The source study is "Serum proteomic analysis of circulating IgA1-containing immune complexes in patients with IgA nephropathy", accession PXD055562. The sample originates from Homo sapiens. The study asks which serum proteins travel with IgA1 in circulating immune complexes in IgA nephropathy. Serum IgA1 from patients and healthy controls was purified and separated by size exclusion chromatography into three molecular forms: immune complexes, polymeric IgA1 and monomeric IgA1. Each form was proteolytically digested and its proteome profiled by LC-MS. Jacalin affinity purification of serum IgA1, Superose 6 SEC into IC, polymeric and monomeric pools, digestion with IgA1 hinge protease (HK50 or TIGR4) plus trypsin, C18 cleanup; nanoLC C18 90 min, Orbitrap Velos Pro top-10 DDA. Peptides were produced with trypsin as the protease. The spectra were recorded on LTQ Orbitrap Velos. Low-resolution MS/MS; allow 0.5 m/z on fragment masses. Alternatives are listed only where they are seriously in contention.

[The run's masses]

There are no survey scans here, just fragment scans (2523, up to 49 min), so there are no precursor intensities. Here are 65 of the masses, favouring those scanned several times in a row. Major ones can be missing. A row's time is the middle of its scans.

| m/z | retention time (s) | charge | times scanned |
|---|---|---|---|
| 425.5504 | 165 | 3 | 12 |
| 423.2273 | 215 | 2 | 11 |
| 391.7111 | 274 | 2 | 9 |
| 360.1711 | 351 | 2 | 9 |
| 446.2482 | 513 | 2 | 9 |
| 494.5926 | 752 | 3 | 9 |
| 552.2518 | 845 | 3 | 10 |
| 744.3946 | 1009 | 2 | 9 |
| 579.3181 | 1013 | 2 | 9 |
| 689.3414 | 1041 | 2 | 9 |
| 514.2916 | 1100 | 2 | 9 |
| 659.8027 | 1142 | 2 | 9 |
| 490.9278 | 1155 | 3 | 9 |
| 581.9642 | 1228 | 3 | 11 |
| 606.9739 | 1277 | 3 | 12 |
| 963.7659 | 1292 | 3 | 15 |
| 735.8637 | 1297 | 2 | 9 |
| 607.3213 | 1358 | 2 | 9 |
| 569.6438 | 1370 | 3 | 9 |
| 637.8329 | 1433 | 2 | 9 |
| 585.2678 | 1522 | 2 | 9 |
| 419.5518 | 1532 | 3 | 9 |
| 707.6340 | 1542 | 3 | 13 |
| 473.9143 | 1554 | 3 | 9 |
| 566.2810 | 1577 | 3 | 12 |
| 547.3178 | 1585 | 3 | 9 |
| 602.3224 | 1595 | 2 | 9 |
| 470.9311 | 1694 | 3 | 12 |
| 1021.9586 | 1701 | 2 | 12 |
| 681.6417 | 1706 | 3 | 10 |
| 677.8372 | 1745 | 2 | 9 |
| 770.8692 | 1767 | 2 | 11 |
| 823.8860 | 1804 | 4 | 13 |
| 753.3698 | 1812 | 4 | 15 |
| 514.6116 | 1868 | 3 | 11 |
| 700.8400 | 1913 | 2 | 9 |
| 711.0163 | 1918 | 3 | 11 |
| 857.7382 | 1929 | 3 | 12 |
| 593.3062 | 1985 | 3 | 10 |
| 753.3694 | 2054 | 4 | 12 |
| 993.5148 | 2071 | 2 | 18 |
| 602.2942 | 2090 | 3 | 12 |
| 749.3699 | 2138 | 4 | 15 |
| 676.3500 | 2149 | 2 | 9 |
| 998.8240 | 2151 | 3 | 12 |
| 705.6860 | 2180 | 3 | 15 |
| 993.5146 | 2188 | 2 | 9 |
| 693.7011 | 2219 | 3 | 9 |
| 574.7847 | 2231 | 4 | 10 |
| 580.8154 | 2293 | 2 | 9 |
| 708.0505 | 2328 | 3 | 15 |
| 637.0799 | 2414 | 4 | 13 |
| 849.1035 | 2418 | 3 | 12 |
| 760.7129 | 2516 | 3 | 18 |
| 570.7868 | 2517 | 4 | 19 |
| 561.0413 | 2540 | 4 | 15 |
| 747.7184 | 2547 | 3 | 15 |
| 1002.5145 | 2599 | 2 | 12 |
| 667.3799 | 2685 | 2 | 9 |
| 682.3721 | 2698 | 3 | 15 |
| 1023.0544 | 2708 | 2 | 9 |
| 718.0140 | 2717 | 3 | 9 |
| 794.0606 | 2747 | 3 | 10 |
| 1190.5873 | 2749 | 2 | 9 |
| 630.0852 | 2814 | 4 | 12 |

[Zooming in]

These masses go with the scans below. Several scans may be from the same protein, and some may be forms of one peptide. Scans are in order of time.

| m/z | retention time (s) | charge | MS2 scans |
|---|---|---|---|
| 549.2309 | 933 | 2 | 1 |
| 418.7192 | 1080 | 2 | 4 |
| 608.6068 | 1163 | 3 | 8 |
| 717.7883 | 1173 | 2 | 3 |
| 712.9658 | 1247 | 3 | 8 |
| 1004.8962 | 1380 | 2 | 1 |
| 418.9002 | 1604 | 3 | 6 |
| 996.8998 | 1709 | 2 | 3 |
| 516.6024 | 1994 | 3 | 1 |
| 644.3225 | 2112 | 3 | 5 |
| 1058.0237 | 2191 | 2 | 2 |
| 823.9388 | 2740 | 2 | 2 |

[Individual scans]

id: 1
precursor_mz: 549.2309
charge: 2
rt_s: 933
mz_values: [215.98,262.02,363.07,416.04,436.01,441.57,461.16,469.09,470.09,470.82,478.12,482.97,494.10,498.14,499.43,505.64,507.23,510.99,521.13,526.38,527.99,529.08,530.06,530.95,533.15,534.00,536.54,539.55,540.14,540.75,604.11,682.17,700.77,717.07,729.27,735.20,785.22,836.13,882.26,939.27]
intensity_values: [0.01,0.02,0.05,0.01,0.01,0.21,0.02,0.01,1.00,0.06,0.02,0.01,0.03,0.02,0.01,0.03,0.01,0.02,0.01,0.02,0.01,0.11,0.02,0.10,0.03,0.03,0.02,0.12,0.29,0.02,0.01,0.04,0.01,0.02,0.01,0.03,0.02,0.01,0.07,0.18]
Shortlist:
#1 SAGPCMGMTSR, almost certain, 99%
Protein: Protein AMBP (AMBP, P02760)
Assignments: 262.02 (y(2)) | 363.07 (y(3)) | 416.04 (b(5)) | 441.57 (y(8)++) | 461.16 (y(9)-H2O++) | 470.09 (y(9)++) | 494.10 (y(4)) | 505.64 (y(10)++) | 529.08 (b(6)-H2O) | 530.06 (b(6)-H2O M+1) | 533.15 (y(5)-H2O) | 540.14 (precursor-H2O++) | 604.11 (b(7)) | 682.17 (y(6)) | 735.20 (b(8)) | 882.26 (y(8)) | 939.27 (y(9))

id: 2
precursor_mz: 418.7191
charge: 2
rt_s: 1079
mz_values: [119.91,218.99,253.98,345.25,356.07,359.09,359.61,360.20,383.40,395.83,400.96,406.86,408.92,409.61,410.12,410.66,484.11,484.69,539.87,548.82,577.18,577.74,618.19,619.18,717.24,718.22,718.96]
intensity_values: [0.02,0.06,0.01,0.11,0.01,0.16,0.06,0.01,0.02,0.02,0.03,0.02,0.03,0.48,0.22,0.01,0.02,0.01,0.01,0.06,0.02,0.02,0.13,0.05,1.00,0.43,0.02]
Shortlist:
#1 FAHYVVT, highly likely, 95%
Protein: Inter-alpha-trypsin inhibitor heavy chain H1 (ITIH1, P19827)
Assignments: 345.25 (y(6)++) | 356.07 (b(3)) | 359.09 (b(6)++) | 409.61 (precursor-H2O++) | 618.19 (y(5) or b(5)) | 717.24 (b(6)) | 718.22 (b(6) M+1)

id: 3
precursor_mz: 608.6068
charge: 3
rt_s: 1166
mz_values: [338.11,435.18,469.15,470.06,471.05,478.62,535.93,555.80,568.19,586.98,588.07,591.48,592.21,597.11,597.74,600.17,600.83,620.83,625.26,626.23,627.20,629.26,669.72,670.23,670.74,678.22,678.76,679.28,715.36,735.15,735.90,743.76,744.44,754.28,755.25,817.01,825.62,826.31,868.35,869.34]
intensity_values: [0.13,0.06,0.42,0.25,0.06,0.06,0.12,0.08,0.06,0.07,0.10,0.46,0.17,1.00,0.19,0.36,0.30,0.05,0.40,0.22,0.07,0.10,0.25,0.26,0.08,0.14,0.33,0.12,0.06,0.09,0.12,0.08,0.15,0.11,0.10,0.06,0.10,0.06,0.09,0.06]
Shortlist:
#1 AAHEEICTTNEGVMYR, almost certain, 99%
Protein: Fibronectin (FN1, P02751)
Assignments: 338.11 (y(2)) | 469.15 (y(3)) | 478.62 (b(9)++) | 535.93 (y(9)++ or b(10)++) | 568.19 (y(4)) | 600.17 (b(11)++) | 625.26 (y(5)) | 629.26 (b(12)++) | 669.72 (b(13)-NH3++ or b(13)-H2O++) | 678.76 (b(13)++) | 743.76 (b(14)++) | 754.28 (y(6) or b(7)) | 825.62 (b(15)++) | 868.35 (y(7)) | 869.34 (y(7) M+1)

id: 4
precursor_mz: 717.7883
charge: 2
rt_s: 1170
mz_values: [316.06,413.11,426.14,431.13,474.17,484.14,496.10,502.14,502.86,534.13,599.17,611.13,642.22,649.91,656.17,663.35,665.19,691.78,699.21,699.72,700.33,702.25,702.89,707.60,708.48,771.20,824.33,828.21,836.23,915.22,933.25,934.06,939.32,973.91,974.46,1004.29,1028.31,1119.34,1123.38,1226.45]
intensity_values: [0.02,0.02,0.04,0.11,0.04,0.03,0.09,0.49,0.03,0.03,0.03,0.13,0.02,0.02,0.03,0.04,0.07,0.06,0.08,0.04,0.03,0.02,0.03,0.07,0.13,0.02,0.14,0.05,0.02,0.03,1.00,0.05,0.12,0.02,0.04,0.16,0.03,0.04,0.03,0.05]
Shortlist:
#1 MLADAPPQDPSCCS, almost certain, 99%
Protein: Inter-alpha-trypsin inhibitor heavy chain H2 (ITIH2, P19823)
Assignments: 316.06 (b(3)) | 413.11 (b(4)-H2O) | 431.13 (b(4)) | 474.17 (a(5)) | 484.14 (b(5)-H2O) | 496.10 (y(5)) | 502.14 (b(5)) | 599.17 (b(6)) | 611.13 (y(6)) | 708.48 (precursor-H2O++) | 824.33 (b(8)) | 836.23 (y(8)) | 915.22 (y(9)-H2O) | 933.25 (y(9)) | 934.06 (y(9) M+1) | 939.32 (b(9)) | 1004.29 (y(10)) | 1119.34 (y(11)) | 1123.38 (b(11)) | 1226.45 (b(12))

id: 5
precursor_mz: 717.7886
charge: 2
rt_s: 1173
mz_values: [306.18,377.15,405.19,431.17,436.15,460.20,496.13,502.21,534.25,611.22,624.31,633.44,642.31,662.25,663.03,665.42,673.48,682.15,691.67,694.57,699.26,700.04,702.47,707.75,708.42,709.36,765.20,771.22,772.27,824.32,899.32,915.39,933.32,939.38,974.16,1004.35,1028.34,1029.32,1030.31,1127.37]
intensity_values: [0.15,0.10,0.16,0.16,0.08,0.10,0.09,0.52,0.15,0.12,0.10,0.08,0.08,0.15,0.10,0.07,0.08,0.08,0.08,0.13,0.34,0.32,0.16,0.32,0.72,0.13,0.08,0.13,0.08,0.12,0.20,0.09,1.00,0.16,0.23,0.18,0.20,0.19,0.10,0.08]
The same precursor as scan 4 and at about the same time. Shared peaks include that scan's b(4), b(5), b(8), b(9), y(5), y(6), y(9) and y(10).
Shortlist:
#1 MLADAPPQDPSCCS, more likely than not, 80%
#2 none of these, less likely, 20%
Protein: Inter-alpha-trypsin inhibitor heavy chain H2 (ITIH2, P19823), if the peptide is right
Assignments: 431.17 (b(4)) | 496.13 (y(5)) | 502.21 (b(5)) | 611.22 (y(6)) | 708.42 (precursor-H2O++) | 824.32 (b(8)) | 915.39 (y(9)-H2O) | 933.32 (y(9)) | 939.38 (b(9)) | 1004.35 (y(10))

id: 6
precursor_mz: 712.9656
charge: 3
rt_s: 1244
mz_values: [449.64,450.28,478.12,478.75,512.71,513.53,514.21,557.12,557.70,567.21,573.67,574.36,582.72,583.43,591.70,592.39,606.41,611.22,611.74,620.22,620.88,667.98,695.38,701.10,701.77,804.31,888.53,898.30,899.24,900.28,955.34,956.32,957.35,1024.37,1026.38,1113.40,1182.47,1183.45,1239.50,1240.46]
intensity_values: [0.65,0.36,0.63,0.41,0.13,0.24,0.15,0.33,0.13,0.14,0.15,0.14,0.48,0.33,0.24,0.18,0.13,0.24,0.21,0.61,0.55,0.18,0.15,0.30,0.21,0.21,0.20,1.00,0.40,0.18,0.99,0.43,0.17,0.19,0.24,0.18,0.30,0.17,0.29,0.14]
Shortlist:
#1 KEDSCQLGYSAGPCMGM[Oxidation]TSR, more likely than not, 75%
#2 KEDSCQLGYSAGPCM[Oxidation]GMTSR, less likely, 15%
Same sequence; the site is what is uncertain.
Protein: Protein AMBP (AMBP, P02760)
Assignments (best match): 449.64 (y(8)++) | 478.12 (y(9)++) | 512.71 (b(9)++) | 513.53 (y(10)++) | 557.12 (y(11)++) | 567.21 (y(5)) | 582.72 (b(11)-H2O++) | 591.70 (b(11)++) | 611.22 (b(12)-H2O++) | 620.22 (b(12)++) | 804.31 (b(7)) | 898.30 (y(8)) | 899.24 (y(8) M+1) | 955.34 (y(9)) | 956.32 (y(9) M+1) | 1024.37 (b(9)) | 1026.38 (y(10)) | 1113.40 (y(11)) | 1182.47 (b(11)) | 1183.45 (b(11) M+1) | 1239.50 (b(12)) | 1240.46 (b(12) M+1)

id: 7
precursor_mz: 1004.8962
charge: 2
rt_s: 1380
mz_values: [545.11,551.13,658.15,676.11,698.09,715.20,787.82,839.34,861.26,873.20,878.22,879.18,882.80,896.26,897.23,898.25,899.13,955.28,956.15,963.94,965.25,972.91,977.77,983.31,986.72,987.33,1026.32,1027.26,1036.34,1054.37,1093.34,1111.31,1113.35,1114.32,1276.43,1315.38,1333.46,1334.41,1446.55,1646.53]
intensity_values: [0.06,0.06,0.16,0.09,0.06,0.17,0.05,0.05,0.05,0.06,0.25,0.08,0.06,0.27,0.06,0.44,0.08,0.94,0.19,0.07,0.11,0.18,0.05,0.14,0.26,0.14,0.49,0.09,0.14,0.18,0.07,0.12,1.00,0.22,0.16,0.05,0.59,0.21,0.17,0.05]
Shortlist:
#1 EDSCQLGYSAGPCM[Oxidation]GMTSR, highly likely, 85%
#2 EDSCQLGYSAGPCMGM[Oxidation]TSR, less likely, 15%
Same sequence; the site is what is uncertain.
Protein: Protein AMBP (AMBP, P02760)
Assignments (best match): 545.11 (b(5)-H2O) | 551.13 (y(5)) | 658.15 (b(6)-H2O) | 676.11 (b(6)) | 698.09 (y(6)) | 715.20 (b(7)-H2O) | 787.82 (y(15)++) | 839.34 (y(16)++) | 878.22 (b(8)-H2O) | 882.80 (y(17)++) | 896.26 (b(8)) | 897.23 (b(8) M+1) | 898.25 (y(8)) | 899.13 (y(8) M+1) | 955.28 (y(9)) | 956.15 (y(9) M+1) | 965.25 (b(9)-H2O) | 983.31 (b(9)) | 1026.32 (y(10)) | 1027.26 (y(10) M+1) | 1036.34 (b(10)-H2O) | 1054.37 (b(10)) | 1093.34 (b(11)-H2O) | 1111.31 (b(11)) | 1113.35 (y(11)) | 1114.32 (y(11) M+1) | 1276.43 (y(12)) | 1315.38 (y(13)-H2O) | 1333.46 (y(13)) | 1334.41 (y(13) M+1) | 1446.55 (y(14)) | 1646.53 (b(16))

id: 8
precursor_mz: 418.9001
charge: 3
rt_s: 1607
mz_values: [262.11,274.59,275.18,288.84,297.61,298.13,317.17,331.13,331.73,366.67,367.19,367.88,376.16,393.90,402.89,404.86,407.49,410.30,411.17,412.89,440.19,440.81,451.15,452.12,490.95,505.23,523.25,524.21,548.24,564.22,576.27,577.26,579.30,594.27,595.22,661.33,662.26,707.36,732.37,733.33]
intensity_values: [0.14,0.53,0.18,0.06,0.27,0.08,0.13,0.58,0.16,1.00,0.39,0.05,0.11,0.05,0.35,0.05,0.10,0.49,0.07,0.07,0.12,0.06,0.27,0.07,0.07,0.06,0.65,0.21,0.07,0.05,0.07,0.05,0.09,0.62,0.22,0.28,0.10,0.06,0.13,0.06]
Shortlist:
#1 DFIFVQKMVK, highly likely, 90%
Protein: Transcriptional-regulating factor 1 (TRERF1, Q96PN7)
Assignments: 317.17 (y(5)++) | 331.73 (y(8)+++) | 366.67 (y(6)++) | 376.16 (b(3)) | 440.19 (y(7)++ or b(7)++) | 523.25 (b(4)) | 524.21 (b(4) M+1) | 732.37 (y(6)) | 733.33 (y(6) M+1)

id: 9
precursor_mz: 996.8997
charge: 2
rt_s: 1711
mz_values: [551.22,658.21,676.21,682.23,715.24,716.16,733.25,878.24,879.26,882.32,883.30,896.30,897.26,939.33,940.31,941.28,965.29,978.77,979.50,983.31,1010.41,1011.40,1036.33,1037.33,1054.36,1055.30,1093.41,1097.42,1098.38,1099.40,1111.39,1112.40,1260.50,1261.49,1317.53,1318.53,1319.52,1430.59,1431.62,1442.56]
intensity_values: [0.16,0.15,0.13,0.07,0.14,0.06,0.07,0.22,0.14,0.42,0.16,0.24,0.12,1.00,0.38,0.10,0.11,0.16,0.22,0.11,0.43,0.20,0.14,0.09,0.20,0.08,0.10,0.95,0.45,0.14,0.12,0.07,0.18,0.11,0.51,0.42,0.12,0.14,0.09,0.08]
Relative to scan 7, this peptide measures about 15.99 Da lighter. Shared peaks include scan 7's b(6), b(8), b(9), b(10), b(11) and y(5). Moved by the same mass: scan 7's y(6) to 682.23, y(8) to 882.32, y(9) to 939.33, y(10) to 1010.41, y(11) to 1097.42.
Shortlist:
#1 EDSCQLGYSAGPCMGMTSR, almost certain, 99%
Protein: Protein AMBP (AMBP, P02760)
Assignments: 551.22 (y(5)) | 658.21 (b(6)-H2O) | 676.21 (b(6)) | 682.23 (y(6)) | 715.24 (b(7)-H2O) | 733.25 (b(7)) | 878.24 (b(8)-H2O) | 882.32 (y(8)) | 883.30 (y(8) M+1) | 896.30 (b(8)) | 897.26 (b(8) M+1) | 939.33 (y(9)) | 940.31 (y(9) M+1) | 965.29 (b(9)-H2O) | 983.31 (b(9)) | 1010.41 (y(10)) | 1011.40 (y(10) M+1) | 1036.33 (b(10)-H2O) | 1054.36 (b(10)) | 1055.30 (b(10) M+1) | 1093.41 (b(11)-H2O) | 1097.42 (y(11)) | 1098.38 (y(11) M+1) | 1111.39 (b(11)) | 1112.40 (b(11) M+1) | 1260.50 (y(12)) | 1261.49 (y(12) M+1) | 1317.53 (y(13)) | 1318.53 (y(13) M+1) | 1430.59 (y(14)) | 1431.62 (y(14) M+1) | 1442.56 (b(14))

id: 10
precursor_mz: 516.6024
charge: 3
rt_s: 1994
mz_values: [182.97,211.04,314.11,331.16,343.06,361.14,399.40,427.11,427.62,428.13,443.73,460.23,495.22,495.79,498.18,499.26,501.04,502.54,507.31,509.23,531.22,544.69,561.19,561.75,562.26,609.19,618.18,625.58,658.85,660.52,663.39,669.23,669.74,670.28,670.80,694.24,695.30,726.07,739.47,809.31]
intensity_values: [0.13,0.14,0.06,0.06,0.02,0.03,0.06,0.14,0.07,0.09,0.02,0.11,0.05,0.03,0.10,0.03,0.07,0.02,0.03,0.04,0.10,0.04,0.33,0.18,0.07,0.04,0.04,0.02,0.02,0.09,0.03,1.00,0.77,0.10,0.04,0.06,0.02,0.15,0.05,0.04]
Shortlist:
#1 PICLPSKDYAEVGR, almost certain, 99%
Protein: Haptoglobin (HP, P00738)
Assignments: 182.97 (a(2)) | 211.04 (b(2)) | 331.16 (y(3)) | 427.11 (b(4)) | 427.62 (b(8)++) | 460.23 (y(4)) | 509.23 (b(9)++) | 531.22 (y(5)) | 544.69 (b(10)++) | 561.19 (y(10)++) | 658.85 (b(12)++) | 660.52 (y(12)-H2O++) | 669.23 (y(12)++) | 694.24 (y(6)) | 695.30 (y(6) M+1) | 726.07 (y(13)++) | 739.47 (b(7)) | 809.31 (y(7))

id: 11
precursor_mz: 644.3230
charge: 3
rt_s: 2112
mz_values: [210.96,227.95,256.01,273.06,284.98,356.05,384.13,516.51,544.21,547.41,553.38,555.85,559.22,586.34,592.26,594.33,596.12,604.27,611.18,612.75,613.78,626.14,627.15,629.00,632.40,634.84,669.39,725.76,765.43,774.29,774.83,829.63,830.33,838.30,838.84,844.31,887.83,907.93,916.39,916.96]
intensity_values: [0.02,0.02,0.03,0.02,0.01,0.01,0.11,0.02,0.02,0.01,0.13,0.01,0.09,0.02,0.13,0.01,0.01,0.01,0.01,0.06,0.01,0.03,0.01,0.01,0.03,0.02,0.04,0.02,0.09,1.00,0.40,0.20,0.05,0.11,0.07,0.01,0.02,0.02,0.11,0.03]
Shortlist:
#1 VGVQPILNEHTFCAGMSK, almost certain, 99%
Protein: Haptoglobin (HP, P00738)
Assignments: 256.01 (b(3)) | 384.13 (b(4)) | 553.38 (y(15)-H2O+++) | 592.26 (y(16)+++) | 612.75 (y(11)++) | 669.39 (y(12)++) | 765.43 (y(14)-H2O++) | 774.29 (y(14)++) | 829.63 (y(15)-H2O++) | 838.30 (y(15)++) | 887.83 (y(16)++) | 916.39 (y(17)++)

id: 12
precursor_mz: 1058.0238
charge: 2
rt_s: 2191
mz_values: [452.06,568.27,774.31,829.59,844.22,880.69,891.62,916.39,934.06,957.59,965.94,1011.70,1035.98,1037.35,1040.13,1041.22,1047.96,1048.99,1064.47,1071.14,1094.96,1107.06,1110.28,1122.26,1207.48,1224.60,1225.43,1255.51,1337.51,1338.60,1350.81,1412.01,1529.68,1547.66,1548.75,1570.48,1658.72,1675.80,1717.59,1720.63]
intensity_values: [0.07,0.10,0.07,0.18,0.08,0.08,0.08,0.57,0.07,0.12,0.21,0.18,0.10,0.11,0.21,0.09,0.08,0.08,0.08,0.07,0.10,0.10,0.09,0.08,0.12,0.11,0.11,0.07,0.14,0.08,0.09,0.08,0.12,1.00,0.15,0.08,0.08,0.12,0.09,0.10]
Against scan 11, this peptide measures about 184.09 Da heavier. The peaks in common include that scan's y(14)++ and y(17)++. Shifted by that mass: scan 11's b(4) to 568.27 (b(6) here).
Shortlist:
#1 SPVGVQPILNEHTFCAGMSK, highly likely, 90%
Protein: Haptoglobin (HP, P00738)
Assignments: 568.27 (b(6)) | 774.31 (y(14)++) | 829.59 (y(15)-H2O++) | 844.22 (y(8)) | 891.62 (b(9)) | 916.39 (y(17)++) | 965.94 (y(18)++) | 1110.28 (y(10)) | 1207.48 (y(11)-NH3) | 1224.60 (y(11)) | 1337.51 (y(12)) | 1338.60 (y(12) M+1) | 1529.68 (y(14)-H2O) | 1547.66 (y(14)) | 1548.75 (y(14) M+1) | 1658.72 (y(15)-NH3) | 1675.80 (y(15) or b(16)-H2O)

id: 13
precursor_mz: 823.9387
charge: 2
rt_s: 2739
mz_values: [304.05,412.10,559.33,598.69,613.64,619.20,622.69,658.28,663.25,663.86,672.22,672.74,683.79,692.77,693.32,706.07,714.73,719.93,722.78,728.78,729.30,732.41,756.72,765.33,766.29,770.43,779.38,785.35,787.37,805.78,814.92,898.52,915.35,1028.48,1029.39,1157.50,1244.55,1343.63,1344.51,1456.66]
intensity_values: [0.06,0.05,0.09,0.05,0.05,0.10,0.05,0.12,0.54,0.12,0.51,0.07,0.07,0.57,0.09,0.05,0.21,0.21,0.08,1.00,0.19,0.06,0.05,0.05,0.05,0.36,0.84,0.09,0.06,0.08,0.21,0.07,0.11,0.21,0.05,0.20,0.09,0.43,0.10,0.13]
Shortlist:
#1 FDPAKLDQIESVITA, almost certain, 99%
Protein: Inter-alpha-trypsin inhibitor heavy chain H2 (ITIH2, P19823)
Assignments: 304.05 (y(3)) | 559.33 (b(5)) | 619.20 (y(6)) | 622.69 (b(11)++) | 663.25 (b(12)-H2O++) | 672.22 (b(6)) | 683.79 (y(13)-H2O++) | 692.77 (y(13)++) | 719.93 (b(13)-H2O++) | 728.78 (b(13)++) | 732.41 (y(7)) | 770.43 (b(14)-H2O++ or b(7)-NH3) | 779.38 (b(14)++) | 787.37 (b(7)) | 814.92 (precursor-H2O++) | 915.35 (b(8)) | 1028.48 (b(9)) | 1029.39 (b(9) M+1) | 1157.50 (b(10)) | 1244.55 (b(11)) | 1343.63 (b(12)) | 1344.51 (b(12) M+1) | 1456.66 (b(13))

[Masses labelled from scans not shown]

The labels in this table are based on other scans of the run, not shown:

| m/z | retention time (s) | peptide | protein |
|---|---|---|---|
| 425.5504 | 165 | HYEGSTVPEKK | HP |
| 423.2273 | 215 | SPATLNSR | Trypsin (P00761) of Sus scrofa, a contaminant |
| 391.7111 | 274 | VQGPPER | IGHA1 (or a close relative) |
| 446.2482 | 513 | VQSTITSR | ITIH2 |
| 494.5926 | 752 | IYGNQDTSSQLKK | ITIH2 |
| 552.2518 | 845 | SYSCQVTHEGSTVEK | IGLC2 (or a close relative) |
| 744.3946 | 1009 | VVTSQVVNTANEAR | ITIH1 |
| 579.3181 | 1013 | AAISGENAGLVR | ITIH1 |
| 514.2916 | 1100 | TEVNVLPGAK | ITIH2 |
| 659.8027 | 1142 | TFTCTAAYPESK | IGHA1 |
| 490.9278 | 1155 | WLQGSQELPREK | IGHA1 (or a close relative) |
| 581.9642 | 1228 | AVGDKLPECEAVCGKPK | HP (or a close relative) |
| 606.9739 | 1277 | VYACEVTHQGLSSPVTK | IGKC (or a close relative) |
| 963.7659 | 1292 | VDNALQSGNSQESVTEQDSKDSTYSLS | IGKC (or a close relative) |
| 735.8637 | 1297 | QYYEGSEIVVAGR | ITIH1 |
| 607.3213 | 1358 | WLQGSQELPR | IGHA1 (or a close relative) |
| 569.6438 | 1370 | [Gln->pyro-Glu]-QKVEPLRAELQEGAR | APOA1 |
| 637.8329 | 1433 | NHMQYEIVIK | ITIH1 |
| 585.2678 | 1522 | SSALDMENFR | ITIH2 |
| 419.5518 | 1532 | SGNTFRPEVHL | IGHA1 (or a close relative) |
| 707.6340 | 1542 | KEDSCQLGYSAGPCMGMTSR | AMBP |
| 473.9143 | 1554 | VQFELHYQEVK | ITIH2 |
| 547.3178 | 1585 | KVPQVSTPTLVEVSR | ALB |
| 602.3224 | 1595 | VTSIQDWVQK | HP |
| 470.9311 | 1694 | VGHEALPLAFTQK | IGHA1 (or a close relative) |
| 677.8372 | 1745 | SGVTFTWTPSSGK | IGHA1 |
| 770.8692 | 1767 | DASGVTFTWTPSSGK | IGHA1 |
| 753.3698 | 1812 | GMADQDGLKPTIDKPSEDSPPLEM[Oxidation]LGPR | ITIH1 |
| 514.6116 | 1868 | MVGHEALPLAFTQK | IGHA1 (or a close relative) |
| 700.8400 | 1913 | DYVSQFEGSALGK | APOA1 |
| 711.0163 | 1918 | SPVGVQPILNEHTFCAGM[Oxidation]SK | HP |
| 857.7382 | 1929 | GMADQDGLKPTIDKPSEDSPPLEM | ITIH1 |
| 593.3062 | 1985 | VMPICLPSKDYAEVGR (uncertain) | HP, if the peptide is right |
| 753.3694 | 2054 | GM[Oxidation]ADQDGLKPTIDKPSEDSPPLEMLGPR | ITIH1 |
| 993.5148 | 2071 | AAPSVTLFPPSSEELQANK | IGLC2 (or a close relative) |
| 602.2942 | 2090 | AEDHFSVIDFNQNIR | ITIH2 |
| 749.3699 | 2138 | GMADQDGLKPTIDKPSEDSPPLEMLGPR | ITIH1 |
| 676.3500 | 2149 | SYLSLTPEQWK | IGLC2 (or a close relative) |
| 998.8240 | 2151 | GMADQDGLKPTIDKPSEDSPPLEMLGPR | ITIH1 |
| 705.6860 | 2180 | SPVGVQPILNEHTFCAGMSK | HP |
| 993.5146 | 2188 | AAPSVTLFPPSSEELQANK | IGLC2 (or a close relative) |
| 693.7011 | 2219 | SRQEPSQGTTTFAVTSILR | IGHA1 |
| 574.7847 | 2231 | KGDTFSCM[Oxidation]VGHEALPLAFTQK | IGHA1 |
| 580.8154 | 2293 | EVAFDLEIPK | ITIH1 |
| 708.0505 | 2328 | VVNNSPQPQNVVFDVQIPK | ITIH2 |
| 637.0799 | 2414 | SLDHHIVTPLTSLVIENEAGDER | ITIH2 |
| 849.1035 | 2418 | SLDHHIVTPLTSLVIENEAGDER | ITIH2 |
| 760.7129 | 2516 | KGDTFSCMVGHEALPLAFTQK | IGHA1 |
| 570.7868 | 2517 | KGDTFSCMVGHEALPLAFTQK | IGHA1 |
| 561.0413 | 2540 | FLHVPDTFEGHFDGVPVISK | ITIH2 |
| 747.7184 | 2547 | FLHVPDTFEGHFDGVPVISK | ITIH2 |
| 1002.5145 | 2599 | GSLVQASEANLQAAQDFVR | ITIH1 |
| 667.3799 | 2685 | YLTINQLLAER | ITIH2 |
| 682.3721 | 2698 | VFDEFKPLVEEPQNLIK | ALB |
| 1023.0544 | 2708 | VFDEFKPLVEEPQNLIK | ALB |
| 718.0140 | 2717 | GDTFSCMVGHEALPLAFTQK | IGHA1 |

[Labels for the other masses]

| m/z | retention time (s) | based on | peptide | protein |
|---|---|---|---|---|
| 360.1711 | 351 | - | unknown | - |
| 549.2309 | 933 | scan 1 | SAGPCMGMTSR | AMBP |
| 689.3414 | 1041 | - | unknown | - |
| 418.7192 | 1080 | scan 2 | FAHYVVT | ITIH1 |
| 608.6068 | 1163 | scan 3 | AAHEEICTTNEGVMYR | FN1 |
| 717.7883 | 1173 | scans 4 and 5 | MLADAPPQDPSCCS | ITIH2 |
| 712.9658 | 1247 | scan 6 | KEDSCQLGYSAGPCMGM[Oxidation]TSR (site uncertain) | AMBP |
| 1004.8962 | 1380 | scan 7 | EDSCQLGYSAGPCM[Oxidation]GMTSR (site uncertain) | AMBP |
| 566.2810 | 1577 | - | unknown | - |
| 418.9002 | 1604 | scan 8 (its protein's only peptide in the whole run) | DFIFVQKMVK | TRERF1 (rests on one peptide) |
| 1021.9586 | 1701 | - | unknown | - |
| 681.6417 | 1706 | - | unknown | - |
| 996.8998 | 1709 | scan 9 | EDSCQLGYSAGPCMGMTSR | AMBP |
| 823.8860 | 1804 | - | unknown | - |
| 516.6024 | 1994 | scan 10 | PICLPSKDYAEVGR | HP |
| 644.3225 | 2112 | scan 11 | VGVQPILNEHTFCAGMSK | HP |
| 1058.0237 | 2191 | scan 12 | SPVGVQPILNEHTFCAGMSK | HP |
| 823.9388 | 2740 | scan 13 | FDPAKLDQIESVITA | ITIH2 |
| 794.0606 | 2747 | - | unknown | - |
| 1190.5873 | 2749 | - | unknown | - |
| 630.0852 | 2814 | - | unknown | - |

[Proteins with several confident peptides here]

- Scans 1, 6, 7 and 9: 3 peptides of Protein AMBP (AMBP, P02760). These scans cover residues 227-246 of its 352 residues.
- Scans 4 and 13: 2 peptides of Inter-alpha-trypsin inhibitor heavy chain H2 (ITIH2, P19823). These scans cover residues 533-547 and 639-652 of its 946 residues. Scan 5 may belong here too.
- Scans 10, 11 and 12: 3 peptides of Haptoglobin (HP, P00738). These scans cover residues 264-277 and 326-345 of its 406 residues.